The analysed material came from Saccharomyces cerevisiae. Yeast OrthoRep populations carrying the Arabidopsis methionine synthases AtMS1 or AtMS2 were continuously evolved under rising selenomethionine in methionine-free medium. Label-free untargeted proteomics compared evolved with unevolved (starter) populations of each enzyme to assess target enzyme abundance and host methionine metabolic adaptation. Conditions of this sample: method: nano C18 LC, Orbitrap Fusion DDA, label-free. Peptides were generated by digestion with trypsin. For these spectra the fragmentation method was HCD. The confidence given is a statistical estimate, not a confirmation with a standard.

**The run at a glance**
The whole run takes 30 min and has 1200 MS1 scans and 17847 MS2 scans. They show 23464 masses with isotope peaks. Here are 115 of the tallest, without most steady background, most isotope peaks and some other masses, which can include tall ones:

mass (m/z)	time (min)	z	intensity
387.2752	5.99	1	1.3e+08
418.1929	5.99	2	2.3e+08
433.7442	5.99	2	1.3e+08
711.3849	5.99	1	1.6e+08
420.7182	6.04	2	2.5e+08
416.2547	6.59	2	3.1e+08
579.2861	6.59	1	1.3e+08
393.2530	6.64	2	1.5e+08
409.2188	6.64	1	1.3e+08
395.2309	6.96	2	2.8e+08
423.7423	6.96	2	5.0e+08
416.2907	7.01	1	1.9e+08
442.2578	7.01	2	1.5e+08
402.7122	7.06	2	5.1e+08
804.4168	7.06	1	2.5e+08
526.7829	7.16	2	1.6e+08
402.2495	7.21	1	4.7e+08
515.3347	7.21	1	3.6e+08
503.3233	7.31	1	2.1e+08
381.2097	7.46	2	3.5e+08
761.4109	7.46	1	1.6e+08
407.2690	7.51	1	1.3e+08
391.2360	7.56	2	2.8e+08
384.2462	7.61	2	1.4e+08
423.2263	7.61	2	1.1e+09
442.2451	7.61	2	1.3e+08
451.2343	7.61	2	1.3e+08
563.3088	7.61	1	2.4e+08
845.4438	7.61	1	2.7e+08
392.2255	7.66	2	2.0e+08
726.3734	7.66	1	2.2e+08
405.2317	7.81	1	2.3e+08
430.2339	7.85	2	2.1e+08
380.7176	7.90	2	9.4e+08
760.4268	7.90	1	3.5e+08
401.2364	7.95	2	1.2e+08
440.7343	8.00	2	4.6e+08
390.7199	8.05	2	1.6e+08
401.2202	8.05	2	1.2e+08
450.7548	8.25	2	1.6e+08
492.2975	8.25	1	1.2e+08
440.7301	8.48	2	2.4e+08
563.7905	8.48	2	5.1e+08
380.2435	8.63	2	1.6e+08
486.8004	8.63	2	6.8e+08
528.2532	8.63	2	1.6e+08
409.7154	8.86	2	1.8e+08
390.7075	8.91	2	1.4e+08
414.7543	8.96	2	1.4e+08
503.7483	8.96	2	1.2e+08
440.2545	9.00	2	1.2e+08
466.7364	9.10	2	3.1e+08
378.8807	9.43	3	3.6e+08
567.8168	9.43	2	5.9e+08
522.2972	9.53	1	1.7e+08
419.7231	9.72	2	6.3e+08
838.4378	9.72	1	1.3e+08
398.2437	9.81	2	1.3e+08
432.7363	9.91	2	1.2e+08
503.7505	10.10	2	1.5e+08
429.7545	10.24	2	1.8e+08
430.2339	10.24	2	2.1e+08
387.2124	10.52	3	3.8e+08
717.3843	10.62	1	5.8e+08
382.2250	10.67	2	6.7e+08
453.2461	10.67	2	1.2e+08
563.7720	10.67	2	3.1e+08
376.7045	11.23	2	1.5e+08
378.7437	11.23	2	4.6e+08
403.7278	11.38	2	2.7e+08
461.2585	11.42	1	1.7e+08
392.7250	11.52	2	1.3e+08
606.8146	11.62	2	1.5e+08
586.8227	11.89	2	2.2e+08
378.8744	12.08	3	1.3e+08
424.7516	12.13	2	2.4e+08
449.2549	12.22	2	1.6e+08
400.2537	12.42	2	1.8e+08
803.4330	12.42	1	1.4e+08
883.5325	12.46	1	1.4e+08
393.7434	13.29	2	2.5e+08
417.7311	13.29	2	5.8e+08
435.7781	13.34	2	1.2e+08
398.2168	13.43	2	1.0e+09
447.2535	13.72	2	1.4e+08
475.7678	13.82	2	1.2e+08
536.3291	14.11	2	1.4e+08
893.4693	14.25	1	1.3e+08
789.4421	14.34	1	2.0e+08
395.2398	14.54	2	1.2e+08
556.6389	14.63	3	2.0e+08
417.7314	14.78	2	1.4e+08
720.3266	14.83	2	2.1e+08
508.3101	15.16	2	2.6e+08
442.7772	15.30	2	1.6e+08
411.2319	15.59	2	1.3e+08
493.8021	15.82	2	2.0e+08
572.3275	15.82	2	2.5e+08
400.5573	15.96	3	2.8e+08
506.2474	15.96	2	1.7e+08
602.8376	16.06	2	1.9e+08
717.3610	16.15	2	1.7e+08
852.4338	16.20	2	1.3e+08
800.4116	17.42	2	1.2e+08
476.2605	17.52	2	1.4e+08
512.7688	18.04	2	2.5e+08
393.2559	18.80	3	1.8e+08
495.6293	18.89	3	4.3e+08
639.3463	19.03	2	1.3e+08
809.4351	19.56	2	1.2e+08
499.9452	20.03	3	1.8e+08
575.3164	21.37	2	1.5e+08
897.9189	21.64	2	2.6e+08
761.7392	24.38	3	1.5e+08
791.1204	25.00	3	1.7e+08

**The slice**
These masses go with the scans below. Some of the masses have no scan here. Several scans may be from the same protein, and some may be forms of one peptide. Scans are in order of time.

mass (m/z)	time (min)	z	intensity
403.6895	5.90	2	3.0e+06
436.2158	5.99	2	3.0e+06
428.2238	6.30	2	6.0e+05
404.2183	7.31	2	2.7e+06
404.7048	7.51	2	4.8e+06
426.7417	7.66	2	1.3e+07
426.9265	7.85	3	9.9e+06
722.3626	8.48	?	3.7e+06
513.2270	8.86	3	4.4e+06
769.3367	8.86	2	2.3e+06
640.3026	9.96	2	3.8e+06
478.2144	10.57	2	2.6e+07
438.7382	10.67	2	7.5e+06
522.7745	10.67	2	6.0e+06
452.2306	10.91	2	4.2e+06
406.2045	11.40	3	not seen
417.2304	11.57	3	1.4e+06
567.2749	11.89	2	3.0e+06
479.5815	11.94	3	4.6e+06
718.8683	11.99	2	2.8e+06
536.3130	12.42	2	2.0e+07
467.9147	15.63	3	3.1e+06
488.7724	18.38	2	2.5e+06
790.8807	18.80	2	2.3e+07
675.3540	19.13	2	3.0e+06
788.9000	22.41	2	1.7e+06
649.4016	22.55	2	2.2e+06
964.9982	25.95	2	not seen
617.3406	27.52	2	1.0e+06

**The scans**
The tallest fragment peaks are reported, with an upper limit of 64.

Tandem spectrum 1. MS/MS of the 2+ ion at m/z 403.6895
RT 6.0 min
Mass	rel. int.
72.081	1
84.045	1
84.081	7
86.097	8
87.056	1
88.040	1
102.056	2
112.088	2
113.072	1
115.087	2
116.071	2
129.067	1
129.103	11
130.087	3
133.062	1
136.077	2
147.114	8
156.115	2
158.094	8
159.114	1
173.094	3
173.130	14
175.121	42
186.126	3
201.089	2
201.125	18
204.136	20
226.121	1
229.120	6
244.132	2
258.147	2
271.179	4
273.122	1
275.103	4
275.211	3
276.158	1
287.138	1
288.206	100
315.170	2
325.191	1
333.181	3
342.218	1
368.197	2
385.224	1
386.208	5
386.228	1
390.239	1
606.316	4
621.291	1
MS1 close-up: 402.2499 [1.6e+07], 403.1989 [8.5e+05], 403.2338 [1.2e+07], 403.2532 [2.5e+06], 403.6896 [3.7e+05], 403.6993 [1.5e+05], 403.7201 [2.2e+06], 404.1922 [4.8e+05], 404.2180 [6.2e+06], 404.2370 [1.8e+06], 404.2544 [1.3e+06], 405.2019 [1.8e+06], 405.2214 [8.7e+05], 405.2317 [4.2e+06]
Annotated peaks: y1 +R = 175.12, y5 = 621.29, b3 +NAS = 273.12, y2-NH3 = 287.14, a1 = 87.06, a2 = 158.09, imm. E-H2O = 84.05, imm. E = 102.06, imm. R-NH3 = 112.09
Candidate peptides:
1. NASTEER - 0.90
Protein: Phosphomannomutase (SEC53, P07283)

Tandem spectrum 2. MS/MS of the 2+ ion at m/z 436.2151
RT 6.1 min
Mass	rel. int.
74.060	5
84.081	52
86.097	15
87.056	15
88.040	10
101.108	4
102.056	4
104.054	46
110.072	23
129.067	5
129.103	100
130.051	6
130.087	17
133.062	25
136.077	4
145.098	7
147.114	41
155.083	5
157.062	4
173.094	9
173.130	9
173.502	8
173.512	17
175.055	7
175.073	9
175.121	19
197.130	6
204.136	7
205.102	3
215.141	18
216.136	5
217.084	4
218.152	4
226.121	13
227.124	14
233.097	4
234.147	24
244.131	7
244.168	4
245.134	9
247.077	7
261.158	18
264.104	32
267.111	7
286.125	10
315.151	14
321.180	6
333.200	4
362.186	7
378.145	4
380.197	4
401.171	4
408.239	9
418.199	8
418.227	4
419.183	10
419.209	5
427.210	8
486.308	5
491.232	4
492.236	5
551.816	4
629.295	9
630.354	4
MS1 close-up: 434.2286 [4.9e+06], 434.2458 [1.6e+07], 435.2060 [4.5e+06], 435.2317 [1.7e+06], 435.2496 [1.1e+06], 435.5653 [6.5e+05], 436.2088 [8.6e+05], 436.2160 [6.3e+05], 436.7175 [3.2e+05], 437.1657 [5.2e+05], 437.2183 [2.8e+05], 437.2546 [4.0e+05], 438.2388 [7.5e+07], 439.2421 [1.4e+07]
Annotated peaks: y1 +K = 147.11, y2 +S = 234.15, y4 +EE = 492.24, y5 +H = 629.30, y5++ = 315.15, b3 +EIH = 380.20, y1-H2O = 129.10, y1-NH3 = 130.09, y2-H2O = 216.14, b3-H2O = 362.19, b4-H2O = 491.23, a1 = 102.06, a2 = 215.14, precursor-H2O++ = 427.21, imm. K-NH3 = 84.08, imm. L/I = 86.10, imm. K = 101.11, imm. H = 110.07
Candidate peptides:
1. EIHEESK - 0.95
Protein: Long-chain-fatty-acid--CoA ligase 1 (FAA1, P30624)

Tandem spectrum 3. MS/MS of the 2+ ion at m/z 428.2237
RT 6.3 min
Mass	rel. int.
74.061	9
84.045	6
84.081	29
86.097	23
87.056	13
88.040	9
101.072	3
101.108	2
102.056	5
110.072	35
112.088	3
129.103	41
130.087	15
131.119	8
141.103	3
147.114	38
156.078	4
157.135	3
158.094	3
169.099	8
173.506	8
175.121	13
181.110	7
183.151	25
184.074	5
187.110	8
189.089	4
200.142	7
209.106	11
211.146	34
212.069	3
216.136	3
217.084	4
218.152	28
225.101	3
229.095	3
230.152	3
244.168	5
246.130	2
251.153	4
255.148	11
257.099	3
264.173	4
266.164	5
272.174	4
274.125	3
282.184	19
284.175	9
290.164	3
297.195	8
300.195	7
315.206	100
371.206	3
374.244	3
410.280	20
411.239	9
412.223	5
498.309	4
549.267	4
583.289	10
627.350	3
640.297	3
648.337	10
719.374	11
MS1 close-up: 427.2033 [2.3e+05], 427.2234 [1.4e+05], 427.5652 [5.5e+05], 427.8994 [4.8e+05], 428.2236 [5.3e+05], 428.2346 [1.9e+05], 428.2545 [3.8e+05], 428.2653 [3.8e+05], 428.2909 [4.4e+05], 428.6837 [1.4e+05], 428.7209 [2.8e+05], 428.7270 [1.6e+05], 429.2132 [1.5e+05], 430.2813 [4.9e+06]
Annotated peaks: y1 +K = 147.11, y2 +H = 284.18, y4 +TL = 498.31, y5 +E = 627.35, b2 +NN = 229.10, y1-H2O = 129.10, y1-NH3 = 130.09, y2-H2O = 266.16, b2-NH3 = 212.07, a1 = 87.06, imm. T = 74.06, imm. E-H2O = 84.05, imm. K-NH3 = 84.08, imm. L/I = 86.10, imm. K = 101.11, imm. E = 102.06, imm. H = 110.07
Candidate peptides:
1. NNETLHK - 0.95
Protein: Reticulon-like protein 2 (RTN2, Q12443)

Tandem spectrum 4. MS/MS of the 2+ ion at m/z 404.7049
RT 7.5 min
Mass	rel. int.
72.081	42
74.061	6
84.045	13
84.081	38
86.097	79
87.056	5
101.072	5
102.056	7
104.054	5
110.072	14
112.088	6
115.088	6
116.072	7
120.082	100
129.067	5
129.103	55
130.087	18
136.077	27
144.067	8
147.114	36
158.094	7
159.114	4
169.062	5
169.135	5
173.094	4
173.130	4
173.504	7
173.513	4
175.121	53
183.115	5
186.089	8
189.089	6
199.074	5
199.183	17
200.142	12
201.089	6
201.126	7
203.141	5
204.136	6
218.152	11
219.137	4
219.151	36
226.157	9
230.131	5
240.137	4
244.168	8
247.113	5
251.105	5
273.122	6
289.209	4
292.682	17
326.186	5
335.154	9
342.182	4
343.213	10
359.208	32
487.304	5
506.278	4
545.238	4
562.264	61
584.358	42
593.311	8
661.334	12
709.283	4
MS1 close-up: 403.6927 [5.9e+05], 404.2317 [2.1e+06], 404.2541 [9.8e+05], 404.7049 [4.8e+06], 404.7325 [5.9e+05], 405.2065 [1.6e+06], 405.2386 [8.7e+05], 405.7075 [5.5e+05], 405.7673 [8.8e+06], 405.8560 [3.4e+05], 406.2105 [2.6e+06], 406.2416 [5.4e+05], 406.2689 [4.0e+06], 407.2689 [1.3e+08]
Annotated peaks: y1 +R = 175.12, y5 = 562.26, y6 +V = 661.33, y1-NH3 = 158.09, y2-NH3 = 273.12, y5-NH3 = 545.24, a2 = 219.15, imm. V = 72.08, imm. T = 74.06, imm. N = 87.06, imm. R-NH3 = 112.09, imm. F = 120.08
Candidate peptides:
1. FVGNTDR - 0.90
Protein: Long-chain-fatty-acid--CoA ligase 1 (FAA1, P30624)

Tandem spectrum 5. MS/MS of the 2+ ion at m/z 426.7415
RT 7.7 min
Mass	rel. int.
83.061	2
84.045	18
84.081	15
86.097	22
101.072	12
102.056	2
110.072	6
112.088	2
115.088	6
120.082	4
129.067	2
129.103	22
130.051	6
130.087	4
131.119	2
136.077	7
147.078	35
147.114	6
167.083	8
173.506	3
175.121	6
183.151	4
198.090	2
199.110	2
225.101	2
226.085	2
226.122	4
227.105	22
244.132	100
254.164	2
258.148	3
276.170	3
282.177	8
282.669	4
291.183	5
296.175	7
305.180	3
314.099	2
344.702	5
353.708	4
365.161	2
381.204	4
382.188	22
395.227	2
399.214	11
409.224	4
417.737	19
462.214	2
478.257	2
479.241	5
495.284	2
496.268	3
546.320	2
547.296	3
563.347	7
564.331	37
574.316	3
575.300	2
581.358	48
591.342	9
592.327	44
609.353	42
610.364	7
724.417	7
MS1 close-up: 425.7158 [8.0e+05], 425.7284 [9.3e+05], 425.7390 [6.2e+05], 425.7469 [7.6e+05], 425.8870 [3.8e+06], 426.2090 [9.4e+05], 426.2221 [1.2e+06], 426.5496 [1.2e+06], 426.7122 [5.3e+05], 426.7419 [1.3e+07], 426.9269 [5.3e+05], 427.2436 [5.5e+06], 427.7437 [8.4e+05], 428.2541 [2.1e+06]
Annotated peaks: y1 +Q = 147.08, y2 +P = 244.13, y6 = 724.42, b3 +QNR = 399.21, b4 +P = 496.27, b5 +L = 609.35, b5++ = 305.18, b6++ +P = 353.71, y1-H2O = 129.07, y1-NH3 = 130.05, y2-H2O = 226.12, y2-NH3 = 227.11, b2-H2O = 225.10, b2-NH3 = 226.09, b3-H2O = 381.20, b3-NH3 = 382.19, b4-H2O = 478.26, b4-NH3 = 479.24, b5-H2O = 591.34, b5-NH3 = 592.33, b5-H2O++ = 296.18, b6-H2O++ = 344.70, a1 = 101.07, a5 = 581.36, precursor-H2O++ = 417.74, int RP = 254.16, imm. Q-NH3 = 84.05, imm. L/I = 86.10, imm. R-NH3 = 112.09
Candidate peptides:
1. QNRPLPQ - 0.99
Protein: Large ribosomal subunit protein eL39 (RPL39, P04650) (or a close relative)

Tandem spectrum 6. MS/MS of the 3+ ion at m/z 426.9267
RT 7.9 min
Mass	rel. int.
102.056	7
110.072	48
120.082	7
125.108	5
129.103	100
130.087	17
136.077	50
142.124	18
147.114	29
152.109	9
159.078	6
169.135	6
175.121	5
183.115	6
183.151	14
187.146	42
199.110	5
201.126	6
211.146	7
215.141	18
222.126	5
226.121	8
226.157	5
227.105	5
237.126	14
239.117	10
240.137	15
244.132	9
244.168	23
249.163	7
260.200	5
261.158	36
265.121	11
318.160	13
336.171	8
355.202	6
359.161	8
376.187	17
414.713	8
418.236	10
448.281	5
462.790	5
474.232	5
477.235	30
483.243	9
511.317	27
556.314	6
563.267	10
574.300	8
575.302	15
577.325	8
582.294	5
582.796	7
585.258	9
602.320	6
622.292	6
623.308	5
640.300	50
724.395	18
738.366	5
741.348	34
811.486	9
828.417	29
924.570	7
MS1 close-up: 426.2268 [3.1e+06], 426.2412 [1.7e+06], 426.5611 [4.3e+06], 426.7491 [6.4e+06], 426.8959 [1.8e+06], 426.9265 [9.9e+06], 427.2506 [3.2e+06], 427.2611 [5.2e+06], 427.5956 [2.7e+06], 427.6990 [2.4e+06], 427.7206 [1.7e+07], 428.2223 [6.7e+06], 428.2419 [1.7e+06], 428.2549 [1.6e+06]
Annotated peaks: y1 +K = 147.11, y5 = 556.31, y7 +VR = 811.49, y8 +L = 924.57, y8++ = 462.79, y9++ +P = 511.32, b3 +EKP = 355.20, y1-H2O = 129.10, y1-NH3 = 130.09, b2-H2O = 240.14, a1 = 102.06
Candidate peptides:
1. EKPLVRPPNTK - 0.90
Protein: Long-chain-fatty-acid--CoA ligase 1 (FAA1, P30624)
Looks chimeric with: LTYTDNK (2+), giving b2 = 215.14, y2 = 261.16, y3 = 376.19, y4 = 477.24, y5 = 640.30, y6 = 741.35

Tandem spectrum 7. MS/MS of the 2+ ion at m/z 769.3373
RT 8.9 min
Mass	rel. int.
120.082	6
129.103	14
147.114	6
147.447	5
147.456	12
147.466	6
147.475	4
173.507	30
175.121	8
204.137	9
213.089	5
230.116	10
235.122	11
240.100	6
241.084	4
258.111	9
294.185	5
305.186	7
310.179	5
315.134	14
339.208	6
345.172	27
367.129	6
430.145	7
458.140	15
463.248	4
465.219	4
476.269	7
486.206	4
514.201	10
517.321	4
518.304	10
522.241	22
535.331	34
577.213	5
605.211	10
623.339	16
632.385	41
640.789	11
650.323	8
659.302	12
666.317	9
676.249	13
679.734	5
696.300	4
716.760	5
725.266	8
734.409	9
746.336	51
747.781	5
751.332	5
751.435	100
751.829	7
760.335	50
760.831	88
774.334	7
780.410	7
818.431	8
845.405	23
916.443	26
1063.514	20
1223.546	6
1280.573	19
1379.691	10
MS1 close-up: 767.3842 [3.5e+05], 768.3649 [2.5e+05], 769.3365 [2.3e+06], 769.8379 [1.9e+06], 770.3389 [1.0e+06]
Annotated peaks: y1 +K = 147.11, y2 +G = 204.14, y3 +T = 305.19, y4 +C[Carbamidomethyl] = 465.22, y5 +G = 522.24, y6 +H = 659.30, y7 +S = 746.34, y8 +V = 845.41, y9 +A = 916.44, y10 +F = 1063.51, y11 +C[Carbamidomethyl] = 1223.55, y12 +G = 1280.57, y12++ = 640.79, b2 +QE = 258.11, b3 +G = 315.13, y1-H2O = 129.10, y13-H2O++ = 696.30, b2-H2O = 240.10, b2-NH3 = 241.08, b4-NH3 = 458.14, b5-NH3 = 605.21, b6-NH3 = 676.25, b7-H2O = 774.33, a2 = 230.12, precursor-H2O++ = 760.34, precursor-NH3++ = 760.83, imm. F = 120.08
Candidate peptides:
1. QEGC[Carbamidomethyl]FAVSHGC[Carbamidomethyl]TGK - 0.99
Protein: Argininosuccinate synthase (ARG1, P22768)

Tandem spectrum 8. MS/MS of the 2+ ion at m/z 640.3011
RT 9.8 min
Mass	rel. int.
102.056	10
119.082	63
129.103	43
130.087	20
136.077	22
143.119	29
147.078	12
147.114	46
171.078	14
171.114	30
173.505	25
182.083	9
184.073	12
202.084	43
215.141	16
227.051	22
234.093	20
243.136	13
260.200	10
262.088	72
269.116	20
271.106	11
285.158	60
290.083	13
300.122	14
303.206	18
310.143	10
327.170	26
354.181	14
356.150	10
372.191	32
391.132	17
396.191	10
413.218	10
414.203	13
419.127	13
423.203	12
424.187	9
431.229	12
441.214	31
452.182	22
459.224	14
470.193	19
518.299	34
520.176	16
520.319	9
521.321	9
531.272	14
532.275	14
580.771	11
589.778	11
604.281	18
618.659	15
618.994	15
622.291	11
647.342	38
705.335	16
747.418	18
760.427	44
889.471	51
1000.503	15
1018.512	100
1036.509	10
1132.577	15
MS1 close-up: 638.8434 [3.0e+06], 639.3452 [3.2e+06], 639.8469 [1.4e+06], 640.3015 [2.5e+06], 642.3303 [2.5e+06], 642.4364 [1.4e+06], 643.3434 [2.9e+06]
Annotated peaks: y1 +K = 147.11, y3 +GV = 303.21, y5 +SQ = 518.30, y6 +E = 647.34, y7 +L = 760.43, y8 +E = 889.47, y9 +E = 1018.51, y10++ +C[Carbamidomethyl] = 589.78, b2 +TC[Carbamidomethyl] = 262.09, b3 +E = 391.13, b4 +E = 520.18, y1-H2O = 129.10, y1-NH3 = 130.09, y9-H2O = 1000.50, y10-H2O++ = 580.77, a2 = 234.09, int QGV = 285.16, int SQGV = 372.19, int C[Carbamidomethyl]EE = 419.13, imm. E = 102.06
Candidate peptides:
1. TC[Carbamidomethyl]EELESQGVK - 0.99
Protein: Glyoxalase I (GLO1, P50107)

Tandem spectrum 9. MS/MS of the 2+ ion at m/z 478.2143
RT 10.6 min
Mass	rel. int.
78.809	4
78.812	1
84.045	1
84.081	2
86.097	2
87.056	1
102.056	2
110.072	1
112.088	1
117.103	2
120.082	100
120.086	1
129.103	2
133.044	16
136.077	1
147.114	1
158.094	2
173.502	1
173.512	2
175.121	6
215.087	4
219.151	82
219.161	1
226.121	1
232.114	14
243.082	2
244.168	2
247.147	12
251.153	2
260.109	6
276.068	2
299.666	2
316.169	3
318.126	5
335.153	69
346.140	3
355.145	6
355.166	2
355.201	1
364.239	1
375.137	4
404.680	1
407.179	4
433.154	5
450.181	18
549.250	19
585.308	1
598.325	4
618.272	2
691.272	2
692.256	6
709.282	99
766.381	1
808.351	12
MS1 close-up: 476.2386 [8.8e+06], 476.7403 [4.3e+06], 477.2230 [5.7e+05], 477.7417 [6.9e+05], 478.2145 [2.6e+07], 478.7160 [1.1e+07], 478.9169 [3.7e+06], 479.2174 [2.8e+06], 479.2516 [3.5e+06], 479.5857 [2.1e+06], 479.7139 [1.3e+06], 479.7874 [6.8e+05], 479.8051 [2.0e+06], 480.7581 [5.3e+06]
Annotated peaks: y1 +R = 175.12, y2 +C[Carbamidomethyl] = 335.15, y3 +D = 450.18, y4 +V = 549.25, y5 +C[Carbamidomethyl] = 709.28, y5++ = 355.15, y6 +V = 808.35, y6++ = 404.68, b2 +FV = 247.15, b3 +C[Carbamidomethyl] = 407.18, y1-NH3 = 158.09, y2-NH3 = 318.13, y3-NH3 = 433.15, y5-H2O = 691.27, y5-NH3 = 692.26, y5-H2O++ = 346.14, a2 = 219.15, int VC[Carbamidomethyl]-CO = 232.11, int VC[Carbamidomethyl] = 260.11, int DC[Carbamidomethyl] = 276.07, int C[Carbamidomethyl]VD = 375.14, imm. R-NH3 = 112.09, imm. F = 120.08, imm. C(cam) = 133.04
Candidate peptides:
1. FVC[Carbamidomethyl]VDC[Carbamidomethyl]R - 0.99
Protein: Argininosuccinate synthase (ARG1, P22768)

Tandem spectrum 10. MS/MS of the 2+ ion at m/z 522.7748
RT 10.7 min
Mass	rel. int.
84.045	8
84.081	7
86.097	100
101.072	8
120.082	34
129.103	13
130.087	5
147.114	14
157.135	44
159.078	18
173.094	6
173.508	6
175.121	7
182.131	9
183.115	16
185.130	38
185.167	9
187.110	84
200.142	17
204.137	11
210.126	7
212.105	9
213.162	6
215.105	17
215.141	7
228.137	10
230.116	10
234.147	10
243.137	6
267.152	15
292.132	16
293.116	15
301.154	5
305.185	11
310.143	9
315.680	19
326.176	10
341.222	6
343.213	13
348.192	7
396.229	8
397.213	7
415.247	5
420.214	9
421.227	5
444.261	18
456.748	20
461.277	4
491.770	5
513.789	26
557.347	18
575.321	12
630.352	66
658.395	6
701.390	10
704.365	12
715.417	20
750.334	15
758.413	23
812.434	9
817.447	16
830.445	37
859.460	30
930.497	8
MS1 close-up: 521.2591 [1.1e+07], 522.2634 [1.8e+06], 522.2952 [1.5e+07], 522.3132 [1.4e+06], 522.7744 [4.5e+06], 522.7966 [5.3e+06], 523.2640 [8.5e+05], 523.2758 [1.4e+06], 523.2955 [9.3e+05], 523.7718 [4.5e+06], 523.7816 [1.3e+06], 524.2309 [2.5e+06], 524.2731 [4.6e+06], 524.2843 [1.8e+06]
Annotated peaks: y1 +R = 175.12, y3 +PA = 343.21, y4 +T = 444.26, y5 +L = 557.35, y6 +T = 658.40, y7 +G = 715.42, y8 +D = 830.45, b2 +DV = 215.11, y8-H2O = 812.43, y9-NH3++ = 456.75, a2 = 187.11, imm. L/I = 86.10
Candidate peptides:
1. DVDGTLTPAR - 0.99
Protein: Phosphomannomutase (SEC53, P07283)

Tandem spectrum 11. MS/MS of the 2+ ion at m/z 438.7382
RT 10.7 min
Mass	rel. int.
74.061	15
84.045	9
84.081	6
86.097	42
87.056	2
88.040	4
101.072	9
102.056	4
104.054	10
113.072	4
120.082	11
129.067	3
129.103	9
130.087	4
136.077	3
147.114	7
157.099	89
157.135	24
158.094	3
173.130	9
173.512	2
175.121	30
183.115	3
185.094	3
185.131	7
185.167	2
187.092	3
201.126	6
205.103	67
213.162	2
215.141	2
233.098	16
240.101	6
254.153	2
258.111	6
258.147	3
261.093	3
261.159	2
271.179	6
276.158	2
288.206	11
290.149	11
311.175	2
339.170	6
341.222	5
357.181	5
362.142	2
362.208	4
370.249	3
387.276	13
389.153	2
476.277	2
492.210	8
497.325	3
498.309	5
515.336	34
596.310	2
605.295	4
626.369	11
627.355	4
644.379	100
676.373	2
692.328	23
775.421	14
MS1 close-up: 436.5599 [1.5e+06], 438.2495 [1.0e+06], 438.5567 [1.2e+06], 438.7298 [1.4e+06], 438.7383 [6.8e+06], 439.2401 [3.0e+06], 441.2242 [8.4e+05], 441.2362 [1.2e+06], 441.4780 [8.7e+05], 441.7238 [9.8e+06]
Annotated peaks: y1 +R = 175.12, y2 +I = 288.21, y3 +V = 387.28, y4 +Q = 515.34, y5 +E = 644.38, y6 +M = 775.42, b2 +TM = 233.10, b3 +E = 362.14, y1-NH3 = 158.09, y2-NH3 = 271.18, y3-NH3 = 370.25, y4-H2O = 497.33, y4-NH3 = 498.31, y5-H2O = 626.37, y5-NH3 = 627.36, a1 = 74.06, a2 = 205.10, int VI-CO = 185.17, int VI = 213.16, int EQ-H2O = 240.10, int EQ = 258.11, int ME = 261.09, int EQV-H2O = 339.17, int QVI = 341.22, int EQV = 357.18, int MEQ = 389.15, imm. E-H2O = 84.05, imm. L/I = 86.10, imm. Q = 101.07, imm. E = 102.06, imm. M = 104.05
Candidate peptides:
1. TMEQVIR - 0.99
Protein: Aspartokinase (HOM3, P10869)

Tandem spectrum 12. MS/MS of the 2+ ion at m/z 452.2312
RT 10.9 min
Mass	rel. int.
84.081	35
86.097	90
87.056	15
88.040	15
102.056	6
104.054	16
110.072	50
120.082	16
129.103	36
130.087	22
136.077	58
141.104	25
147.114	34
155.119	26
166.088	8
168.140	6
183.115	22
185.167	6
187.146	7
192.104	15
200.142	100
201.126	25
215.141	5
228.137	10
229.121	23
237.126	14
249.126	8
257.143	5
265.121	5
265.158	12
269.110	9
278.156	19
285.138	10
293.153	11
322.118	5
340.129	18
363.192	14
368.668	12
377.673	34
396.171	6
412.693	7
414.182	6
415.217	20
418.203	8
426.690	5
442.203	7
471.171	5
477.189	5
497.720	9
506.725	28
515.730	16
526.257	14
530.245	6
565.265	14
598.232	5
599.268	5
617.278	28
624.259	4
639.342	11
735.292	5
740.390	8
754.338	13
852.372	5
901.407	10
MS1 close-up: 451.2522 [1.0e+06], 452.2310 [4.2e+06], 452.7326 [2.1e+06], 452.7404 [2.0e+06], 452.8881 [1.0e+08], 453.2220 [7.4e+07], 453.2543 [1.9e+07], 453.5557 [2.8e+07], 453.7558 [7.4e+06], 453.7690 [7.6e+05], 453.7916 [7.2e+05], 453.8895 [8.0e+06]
Annotated peaks: y1 +K = 147.11, y3 +SE = 363.19, y4 +Y = 526.26, y5 +I = 639.34, y6 +T = 740.39, b2 +YT = 265.12, y1-H2O = 129.10, y1-NH3 = 130.09, a2 = 237.13, imm. K-NH3 = 84.08, imm. L/I = 86.10, imm. E = 102.06, imm. Y = 136.08
Candidate peptides:
1. YTIYSEK - 0.99
Protein: Leucine--tRNA ligase, cytoplasmic (CDC60, P26637)

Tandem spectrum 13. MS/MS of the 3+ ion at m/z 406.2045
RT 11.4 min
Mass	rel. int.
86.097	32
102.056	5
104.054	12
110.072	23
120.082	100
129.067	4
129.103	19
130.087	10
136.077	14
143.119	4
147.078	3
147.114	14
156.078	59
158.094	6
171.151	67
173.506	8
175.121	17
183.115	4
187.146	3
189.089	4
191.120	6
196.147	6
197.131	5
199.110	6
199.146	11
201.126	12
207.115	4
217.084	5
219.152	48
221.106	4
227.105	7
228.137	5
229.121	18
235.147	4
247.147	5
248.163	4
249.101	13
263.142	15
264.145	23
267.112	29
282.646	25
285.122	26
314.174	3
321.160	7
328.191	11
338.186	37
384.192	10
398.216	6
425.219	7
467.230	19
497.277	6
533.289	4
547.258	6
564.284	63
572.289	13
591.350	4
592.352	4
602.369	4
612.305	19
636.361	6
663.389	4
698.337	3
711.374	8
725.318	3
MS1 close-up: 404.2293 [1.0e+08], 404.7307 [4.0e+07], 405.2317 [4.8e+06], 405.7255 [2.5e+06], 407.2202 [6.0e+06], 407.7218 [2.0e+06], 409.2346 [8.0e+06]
Annotated peaks: y1 +K = 147.11, y2 +T = 248.16, y1-H2O = 129.10, y1-NH3 = 130.09, imm. L/I = 86.10, imm. E = 102.06, imm. M = 104.05, imm. H = 110.07
Candidate peptides:
1. MSEEHLELTK - 0.60
Protein: IML2-like protein YKR018C (YKR018C, P36114) (or a close relative), if the peptide is right

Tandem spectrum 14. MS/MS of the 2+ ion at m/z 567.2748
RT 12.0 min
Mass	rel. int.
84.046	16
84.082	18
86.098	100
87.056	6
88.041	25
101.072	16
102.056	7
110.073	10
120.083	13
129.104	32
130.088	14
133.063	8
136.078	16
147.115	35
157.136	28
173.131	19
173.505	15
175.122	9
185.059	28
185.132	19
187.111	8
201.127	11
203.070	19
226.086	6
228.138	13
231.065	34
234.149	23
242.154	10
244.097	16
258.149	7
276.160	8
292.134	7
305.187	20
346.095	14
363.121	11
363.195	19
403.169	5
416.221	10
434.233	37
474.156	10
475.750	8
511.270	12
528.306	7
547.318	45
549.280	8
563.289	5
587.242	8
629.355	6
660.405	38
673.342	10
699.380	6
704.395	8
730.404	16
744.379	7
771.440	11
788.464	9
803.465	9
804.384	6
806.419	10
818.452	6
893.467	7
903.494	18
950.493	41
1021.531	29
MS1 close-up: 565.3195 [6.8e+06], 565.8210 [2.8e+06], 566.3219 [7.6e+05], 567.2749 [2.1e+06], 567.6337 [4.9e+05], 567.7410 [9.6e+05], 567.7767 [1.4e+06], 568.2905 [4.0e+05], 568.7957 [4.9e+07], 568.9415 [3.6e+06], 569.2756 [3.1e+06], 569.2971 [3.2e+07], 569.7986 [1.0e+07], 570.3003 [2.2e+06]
Annotated peaks: y1 +K = 147.12, y2 +S = 234.15, y3 +A = 305.19, y4 +E = 434.23, y5 +I = 547.32, y6 +L = 660.41, y7 +Q = 788.46, y8 +D = 903.49, b2 +DD = 231.07, b3 +D = 346.10, b4 +Q = 474.16, b5 +L = 587.24, y1-H2O = 129.10, y1-NH3 = 130.09, y4-H2O = 416.22, y7-NH3 = 771.44, a1 = 88.04, a2 = 203.07, int QL = 242.15, int DQ = 244.10, imm. E-H2O = 84.05, imm. K-NH3 = 84.08, imm. L/I = 86.10, imm. Q = 101.07, imm. E = 102.06
Candidate peptides:
1. DDDQLIEASK - 0.99
Protein: Aromatic amino acid aminotransferase 2 (ARO9, P38840)

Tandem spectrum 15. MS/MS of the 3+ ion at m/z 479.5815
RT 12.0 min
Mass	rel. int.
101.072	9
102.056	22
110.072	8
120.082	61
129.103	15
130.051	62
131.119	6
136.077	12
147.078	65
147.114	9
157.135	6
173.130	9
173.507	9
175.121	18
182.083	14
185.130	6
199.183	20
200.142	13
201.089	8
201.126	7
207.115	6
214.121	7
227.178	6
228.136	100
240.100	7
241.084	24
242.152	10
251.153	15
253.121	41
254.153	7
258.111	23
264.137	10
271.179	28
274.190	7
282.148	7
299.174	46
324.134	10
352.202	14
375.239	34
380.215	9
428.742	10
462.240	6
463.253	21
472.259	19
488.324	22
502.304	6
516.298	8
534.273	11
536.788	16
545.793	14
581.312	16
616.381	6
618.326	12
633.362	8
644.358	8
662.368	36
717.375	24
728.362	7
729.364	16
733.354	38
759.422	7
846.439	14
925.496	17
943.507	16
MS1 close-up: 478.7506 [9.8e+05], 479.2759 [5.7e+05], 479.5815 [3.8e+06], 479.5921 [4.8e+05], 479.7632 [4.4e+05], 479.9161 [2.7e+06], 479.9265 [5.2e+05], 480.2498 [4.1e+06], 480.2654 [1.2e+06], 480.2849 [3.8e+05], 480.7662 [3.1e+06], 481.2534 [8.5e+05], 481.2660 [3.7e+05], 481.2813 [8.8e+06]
Annotated peaks: y1 +Q = 147.08, b6 = 662.37, b7 +P = 759.42, b7++ = 380.22, b8++ +P = 428.74, b9 +S = 943.51, b9++ = 472.26, b10++ +F = 545.79, b11++ +A = 581.31, y1-NH3 = 130.05, y2-H2O = 258.11, b6-H2O = 644.36, b9-H2O = 925.50, b9-H2O++ = 463.25, b10-H2O++ = 536.79, int PPS-H2O = 264.14, int PPS = 282.15, int HAD = 324.13, int PIHAD = 534.27, imm. Q = 101.07, imm. E = 102.06, imm. H = 110.07, imm. F = 120.08
Candidate peptides:
1. KPIHADPPSFAEQ - 0.99
Protein: ATP synthase subunit beta, mitochondrial (ATP2, P00830)

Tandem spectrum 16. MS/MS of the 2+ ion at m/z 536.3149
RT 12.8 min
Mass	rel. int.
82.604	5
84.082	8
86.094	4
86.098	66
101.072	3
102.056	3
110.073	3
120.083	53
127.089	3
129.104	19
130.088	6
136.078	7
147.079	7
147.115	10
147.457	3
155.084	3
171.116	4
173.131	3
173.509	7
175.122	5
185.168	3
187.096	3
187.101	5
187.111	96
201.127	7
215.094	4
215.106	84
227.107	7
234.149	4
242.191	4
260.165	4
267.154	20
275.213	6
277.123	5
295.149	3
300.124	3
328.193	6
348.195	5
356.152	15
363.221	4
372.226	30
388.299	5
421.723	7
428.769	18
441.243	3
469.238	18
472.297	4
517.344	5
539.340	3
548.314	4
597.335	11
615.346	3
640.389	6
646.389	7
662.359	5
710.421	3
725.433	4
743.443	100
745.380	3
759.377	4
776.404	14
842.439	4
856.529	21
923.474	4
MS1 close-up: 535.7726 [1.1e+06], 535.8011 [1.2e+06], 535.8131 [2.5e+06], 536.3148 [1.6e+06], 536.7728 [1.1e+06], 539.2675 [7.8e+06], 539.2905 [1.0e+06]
Annotated peaks: y1 +K = 147.12, y2 +K = 275.21, y3 +L = 388.30, y4 +E = 517.34, y5 +E = 646.39, y6 +P = 743.44, y6++ = 372.23, y7 +L = 856.53, y7++ = 428.77, b2 +DV = 215.11, b3 +L = 328.19, y1-H2O = 129.10, y1-NH3 = 130.09, y6-H2O = 725.43, y6-H2O++ = 363.22, a2 = 187.11, int PE = 227.11, int LK = 242.19, int PEE = 356.15, int LPEE = 469.24, int PEELK = 597.34, imm. K-NH3 = 84.08, imm. L/I = 86.10, imm. E = 102.06
Candidate peptides:
1. DVLPEELKK with an M+1 precursor - 0.90
Protein: Threonine synthase (THR4, P16120)

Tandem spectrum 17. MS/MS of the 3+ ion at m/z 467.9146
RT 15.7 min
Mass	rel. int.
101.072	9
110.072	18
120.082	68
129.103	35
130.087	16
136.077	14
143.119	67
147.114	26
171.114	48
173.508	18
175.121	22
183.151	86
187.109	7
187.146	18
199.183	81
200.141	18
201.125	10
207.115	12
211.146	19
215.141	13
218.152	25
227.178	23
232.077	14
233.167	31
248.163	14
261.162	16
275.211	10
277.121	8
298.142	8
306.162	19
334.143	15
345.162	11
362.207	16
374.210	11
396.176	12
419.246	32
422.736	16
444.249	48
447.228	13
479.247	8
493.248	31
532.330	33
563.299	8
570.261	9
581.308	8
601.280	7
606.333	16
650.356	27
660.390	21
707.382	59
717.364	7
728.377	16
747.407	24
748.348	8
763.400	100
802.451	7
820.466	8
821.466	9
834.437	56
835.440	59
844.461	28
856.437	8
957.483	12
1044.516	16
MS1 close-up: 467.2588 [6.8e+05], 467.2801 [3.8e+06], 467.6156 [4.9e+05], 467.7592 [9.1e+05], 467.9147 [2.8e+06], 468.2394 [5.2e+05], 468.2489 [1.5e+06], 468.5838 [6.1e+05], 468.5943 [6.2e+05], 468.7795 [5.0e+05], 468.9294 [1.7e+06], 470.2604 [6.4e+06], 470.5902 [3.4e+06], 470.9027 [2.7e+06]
Annotated peaks: y1 +K = 147.11, y2 +A = 218.15, y4 +PE = 444.25, y5 +H = 581.31, y6 +F = 728.38, y7 +Q = 856.44, y8 +T = 957.48, y8++ = 479.25, y9 +S = 1044.52, b2 +PI = 211.15, y1-H2O = 129.10, y1-NH3 = 130.09, y2-H2O = 200.14, y2-NH3 = 201.13, y5-H2O = 563.30, a2 = 183.15, int PEA = 298.14, imm. Q = 101.07, imm. H = 110.07, imm. F = 120.08
Candidate peptides:
1. PIFSTQFHPEAK - 0.99
Protein: Carbamoyl phosphate synthase arginine-specific small chain (CPA1, P07258)

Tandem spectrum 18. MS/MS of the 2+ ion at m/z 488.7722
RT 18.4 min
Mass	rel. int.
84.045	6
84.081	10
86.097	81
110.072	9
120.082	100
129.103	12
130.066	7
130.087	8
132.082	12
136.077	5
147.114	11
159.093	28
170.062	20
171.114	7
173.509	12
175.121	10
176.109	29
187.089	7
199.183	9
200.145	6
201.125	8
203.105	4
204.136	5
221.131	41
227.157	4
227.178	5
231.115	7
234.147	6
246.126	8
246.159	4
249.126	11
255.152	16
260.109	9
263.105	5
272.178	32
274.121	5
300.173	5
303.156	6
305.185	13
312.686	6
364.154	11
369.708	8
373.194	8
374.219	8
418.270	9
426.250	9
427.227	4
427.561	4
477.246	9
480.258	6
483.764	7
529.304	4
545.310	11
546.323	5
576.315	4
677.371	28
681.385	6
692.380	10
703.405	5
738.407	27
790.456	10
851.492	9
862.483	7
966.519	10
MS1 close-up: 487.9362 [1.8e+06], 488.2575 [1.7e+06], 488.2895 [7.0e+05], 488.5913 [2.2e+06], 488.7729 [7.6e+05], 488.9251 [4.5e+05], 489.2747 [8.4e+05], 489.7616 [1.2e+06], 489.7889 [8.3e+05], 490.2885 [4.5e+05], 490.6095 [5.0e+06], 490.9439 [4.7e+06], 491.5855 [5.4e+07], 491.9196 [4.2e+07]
Annotated peaks: y1 +K = 147.11, y2 +S = 234.15, y3 +A = 305.19, y4 +I = 418.27, y6 +MQ = 677.37, y7 +I = 790.46, b2 +WI = 300.17, y1-H2O = 129.10, y1-NH3 = 130.09, y4-NH3++ = 201.13, y5-NH3 = 529.30, a2 = 272.18, precursor-NH3++ = 480.26, int IMQ = 373.19, imm. Q-NH3 = 84.05, imm. K-NH3 = 84.08, imm. L/I = 86.10, imm. W = 159.09
Candidate peptides:
1. WIMQIASK - 0.99
Protein: Aromatic amino acid aminotransferase 2 (ARO9, P38840)

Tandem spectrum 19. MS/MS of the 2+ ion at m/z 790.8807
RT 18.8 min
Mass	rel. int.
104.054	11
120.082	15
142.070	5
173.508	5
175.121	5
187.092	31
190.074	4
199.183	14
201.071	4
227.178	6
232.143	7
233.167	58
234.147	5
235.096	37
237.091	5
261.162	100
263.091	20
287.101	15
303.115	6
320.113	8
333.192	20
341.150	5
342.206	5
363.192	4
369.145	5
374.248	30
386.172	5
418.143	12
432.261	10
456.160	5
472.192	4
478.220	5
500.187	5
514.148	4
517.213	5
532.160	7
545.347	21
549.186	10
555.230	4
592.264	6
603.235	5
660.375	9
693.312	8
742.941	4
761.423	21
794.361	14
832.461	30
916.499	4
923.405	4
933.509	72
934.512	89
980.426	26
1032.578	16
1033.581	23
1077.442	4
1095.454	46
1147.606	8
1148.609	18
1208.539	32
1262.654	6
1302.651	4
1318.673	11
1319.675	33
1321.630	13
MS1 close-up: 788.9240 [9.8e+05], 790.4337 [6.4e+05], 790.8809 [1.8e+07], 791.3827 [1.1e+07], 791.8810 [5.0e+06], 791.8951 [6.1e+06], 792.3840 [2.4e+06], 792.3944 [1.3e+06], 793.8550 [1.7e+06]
Annotated peaks: none
Candidate peptides: not identified

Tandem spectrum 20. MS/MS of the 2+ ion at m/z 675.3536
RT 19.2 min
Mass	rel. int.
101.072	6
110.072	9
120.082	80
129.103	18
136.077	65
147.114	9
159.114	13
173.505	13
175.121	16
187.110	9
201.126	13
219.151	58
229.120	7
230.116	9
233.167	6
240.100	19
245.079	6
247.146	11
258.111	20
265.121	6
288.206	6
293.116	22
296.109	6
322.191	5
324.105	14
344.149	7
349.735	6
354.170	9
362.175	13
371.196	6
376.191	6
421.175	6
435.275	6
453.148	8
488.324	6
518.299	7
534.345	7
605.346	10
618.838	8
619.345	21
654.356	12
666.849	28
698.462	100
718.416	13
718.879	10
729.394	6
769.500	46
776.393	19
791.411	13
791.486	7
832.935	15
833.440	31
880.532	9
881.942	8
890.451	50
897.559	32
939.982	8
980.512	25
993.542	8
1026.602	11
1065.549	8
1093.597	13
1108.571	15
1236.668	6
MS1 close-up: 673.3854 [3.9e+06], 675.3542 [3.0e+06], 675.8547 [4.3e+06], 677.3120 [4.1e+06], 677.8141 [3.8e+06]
Annotated peaks: y1 +R = 175.12, y2 +L = 288.21, y4 +TV = 488.32, y6 +PL = 698.46, y6++ = 349.74, y7 +A = 769.50, y8 +Q = 897.56, y9 +E = 1026.60, b2 +C[Carbamidomethyl]Y = 324.11, b3 +E = 453.15, y8-NH3 = 880.53, a2 = 296.11, int YEQ = 421.18, imm. Q = 101.07, imm. Y = 136.08
Candidate peptides:
1. C[Carbamidomethyl]YEQAPLTVLR - 0.99
Protein: Argininosuccinate synthase (ARG1, P22768)

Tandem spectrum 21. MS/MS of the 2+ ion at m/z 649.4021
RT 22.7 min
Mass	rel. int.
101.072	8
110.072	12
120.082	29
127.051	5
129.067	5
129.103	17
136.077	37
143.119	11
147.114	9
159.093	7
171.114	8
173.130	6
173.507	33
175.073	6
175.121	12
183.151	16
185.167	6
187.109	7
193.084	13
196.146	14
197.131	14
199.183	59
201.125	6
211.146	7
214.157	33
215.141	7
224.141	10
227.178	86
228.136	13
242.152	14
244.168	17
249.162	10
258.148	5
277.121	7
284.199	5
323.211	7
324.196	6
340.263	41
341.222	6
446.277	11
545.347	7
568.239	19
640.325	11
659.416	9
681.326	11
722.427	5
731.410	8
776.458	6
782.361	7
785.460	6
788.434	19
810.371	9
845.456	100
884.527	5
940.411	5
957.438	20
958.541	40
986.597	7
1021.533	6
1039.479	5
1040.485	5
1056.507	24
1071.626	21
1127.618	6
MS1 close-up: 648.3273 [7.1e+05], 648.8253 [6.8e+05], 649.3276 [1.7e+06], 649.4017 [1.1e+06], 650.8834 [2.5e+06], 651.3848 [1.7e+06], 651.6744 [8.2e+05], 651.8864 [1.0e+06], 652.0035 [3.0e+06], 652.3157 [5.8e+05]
Annotated peaks: y1 +R = 175.12, y4 +GLT = 446.28, y5 +V = 545.35, y7 +GE = 731.41, y8 +G = 788.43, y9 +G = 845.46, y10 +I = 958.54, y11 +L = 1071.63, b2 +IL = 227.18, b3 +L = 340.26, a2 = 199.18, int IG-CO = 143.12, int IG = 171.11, int LT-H2O = 197.13, int LT = 215.14, int IGG = 228.14, int LIG = 284.20, int LIGG = 341.22
Candidate peptides:
1. ILLIGGGEVGLTR - 0.99
Protein: Siroheme biosynthesis protein MET8 (MET8, P15807)

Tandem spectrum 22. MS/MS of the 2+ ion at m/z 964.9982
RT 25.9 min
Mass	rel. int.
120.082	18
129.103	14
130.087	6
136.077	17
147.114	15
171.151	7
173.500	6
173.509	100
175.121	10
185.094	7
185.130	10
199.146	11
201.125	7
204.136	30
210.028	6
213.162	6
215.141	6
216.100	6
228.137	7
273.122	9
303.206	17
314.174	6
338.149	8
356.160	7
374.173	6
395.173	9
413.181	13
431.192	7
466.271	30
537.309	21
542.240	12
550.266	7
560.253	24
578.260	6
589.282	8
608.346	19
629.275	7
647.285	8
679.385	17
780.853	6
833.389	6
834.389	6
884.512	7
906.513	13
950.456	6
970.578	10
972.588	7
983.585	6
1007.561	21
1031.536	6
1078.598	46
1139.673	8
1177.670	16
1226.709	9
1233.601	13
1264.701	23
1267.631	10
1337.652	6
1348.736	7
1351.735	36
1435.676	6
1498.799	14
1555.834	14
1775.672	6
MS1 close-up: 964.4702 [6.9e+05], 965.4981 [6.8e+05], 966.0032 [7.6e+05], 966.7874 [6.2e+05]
Annotated peaks: y1 +K = 147.11, y2 +G = 204.14, y3 +V = 303.21, y4 +Y = 466.27, y5 +A = 537.31, y6 +A = 608.35, y7 +A = 679.39, y9 +NL = 906.51, y10 +T = 1007.56, y11 +A = 1078.60, y12 +V = 1177.67, y13 +S = 1264.70, y14 +S = 1351.74, y15 +F = 1498.80, y16 +G = 1555.83, b4 = 273.12, b5 +T = 374.17, b6 +G = 431.19, b7 +F = 578.26, y1-H2O = 129.10, y1-NH3 = 130.09, b5-H2O = 356.16, b6-H2O = 413.18, b7-H2O = 560.25, b8-H2O = 647.29, b10-H2O = 833.39, a7 = 550.27, int LA = 185.13, int TN = 216.10, int NL = 228.14, imm. F = 120.08, imm. Y = 136.08
Candidate peptides:
1. GGGTTGFSSVATNLAAAYVGK - 0.99
Protein: Phosphoserine aminotransferase (SER1, P33330)

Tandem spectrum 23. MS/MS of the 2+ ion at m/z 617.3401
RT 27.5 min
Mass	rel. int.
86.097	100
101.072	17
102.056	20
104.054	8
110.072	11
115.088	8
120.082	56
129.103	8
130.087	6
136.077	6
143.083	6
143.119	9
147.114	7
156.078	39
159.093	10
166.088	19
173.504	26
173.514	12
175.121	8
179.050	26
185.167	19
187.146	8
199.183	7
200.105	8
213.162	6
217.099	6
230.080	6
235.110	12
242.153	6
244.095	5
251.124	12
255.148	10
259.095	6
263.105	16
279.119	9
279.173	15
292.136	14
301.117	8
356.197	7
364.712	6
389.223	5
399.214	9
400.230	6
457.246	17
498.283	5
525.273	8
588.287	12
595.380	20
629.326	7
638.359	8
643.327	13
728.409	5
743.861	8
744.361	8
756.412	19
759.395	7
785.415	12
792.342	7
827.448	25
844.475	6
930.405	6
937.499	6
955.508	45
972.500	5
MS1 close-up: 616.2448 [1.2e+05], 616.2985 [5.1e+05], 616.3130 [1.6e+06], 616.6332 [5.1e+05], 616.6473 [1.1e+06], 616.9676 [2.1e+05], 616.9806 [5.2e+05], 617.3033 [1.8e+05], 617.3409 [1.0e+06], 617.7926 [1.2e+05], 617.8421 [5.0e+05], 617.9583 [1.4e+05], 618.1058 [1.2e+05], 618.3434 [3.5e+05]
Annotated peaks: y1 +F = 166.09, y2 +I = 279.17, b6 = 643.33, b7 +L = 756.41, b8 +A = 827.45, b9 +Q = 955.51, y3-H2O = 389.22, b9-H2O = 937.50, a2 = 187.15, imm. L/I = 86.10, imm. Q = 101.07, imm. H = 110.07, imm. F = 120.08
Candidate peptides:
1. TLSHGFLAQIF - 0.99
Protein: Aspartokinase (HOM3, P10869)

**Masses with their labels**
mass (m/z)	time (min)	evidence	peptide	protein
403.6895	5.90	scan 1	NASTEER	SEC53
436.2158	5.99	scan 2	EIHEESK	FAA1
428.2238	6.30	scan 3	NNETLHK	RTN2
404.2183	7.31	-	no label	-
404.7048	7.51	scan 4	FVGNTDR	FAA1
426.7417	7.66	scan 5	QNRPLPQ	RPL39 (or a close relative)
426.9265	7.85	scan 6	EKPLVRPPNTK	FAA1
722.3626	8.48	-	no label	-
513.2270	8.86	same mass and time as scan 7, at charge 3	QEGC[Carbamidomethyl]FAVSHGC[Carbamidomethyl]TGK	ARG1
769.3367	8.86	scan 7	QEGC[Carbamidomethyl]FAVSHGC[Carbamidomethyl]TGK	ARG1
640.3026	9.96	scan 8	TC[Carbamidomethyl]EELESQGVK	GLO1
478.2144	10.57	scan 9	FVC[Carbamidomethyl]VDC[Carbamidomethyl]R	ARG1
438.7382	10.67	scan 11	TMEQVIR	HOM3
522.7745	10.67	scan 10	DVDGTLTPAR	SEC53
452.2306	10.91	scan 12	YTIYSEK	CDC60
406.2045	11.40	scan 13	MSEEHLELTK (uncertain)	YKR018C (or a close relative), if the peptide is right
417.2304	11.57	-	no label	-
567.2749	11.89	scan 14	DDDQLIEASK	ARO9
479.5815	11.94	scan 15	KPIHADPPSFAEQ	ATP2
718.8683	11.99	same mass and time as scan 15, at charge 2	KPIHADPPSFAEQ	ATP2
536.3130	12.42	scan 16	DVLPEELKK with an M+1 precursor	THR4
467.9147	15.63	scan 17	PIFSTQFHPEAK	CPA1
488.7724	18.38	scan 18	WIMQIASK	ARO9
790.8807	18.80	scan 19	no label	-
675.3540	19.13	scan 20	C[Carbamidomethyl]YEQAPLTVLR	ARG1
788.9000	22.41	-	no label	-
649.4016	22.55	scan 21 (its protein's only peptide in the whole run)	ILLIGGGEVGLTR	MET8 (rests on one peptide)
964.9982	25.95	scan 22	GGGTTGFSSVATNLAAAYVGK	SER1
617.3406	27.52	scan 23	TLSHGFLAQIF	HOM3

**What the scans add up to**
- Scans 1 and 10: 2 peptides of Phosphomannomutase (SEC53, P07283). These scans cover residues 19-28 and 142-148 of its 254 residues.
- Scans 2, 4 and 6: 3 peptides of Long-chain-fatty-acid--CoA ligase 1 (FAA1, P30624). These scans cover residues 28-38, 66-72 and 301-307 of its 700 residues.
- Scans 7, 9 and 20: 3 peptides of Argininosuccinate synthase (ARG1, P22768). These scans cover residues 58-64, 107-120 and 284-294 of its 420 residues.
- Scans 11 and 23: 2 peptides of Aspartokinase (HOM3, P10869). These scans cover residues 295-301 and 373-383 of its 527 residues.
- Scans 14 and 18: 2 peptides of Aromatic amino acid aminotransferase 2 (ARO9, P38840). These scans cover residues 386-393 and 489-498 of its 513 residues.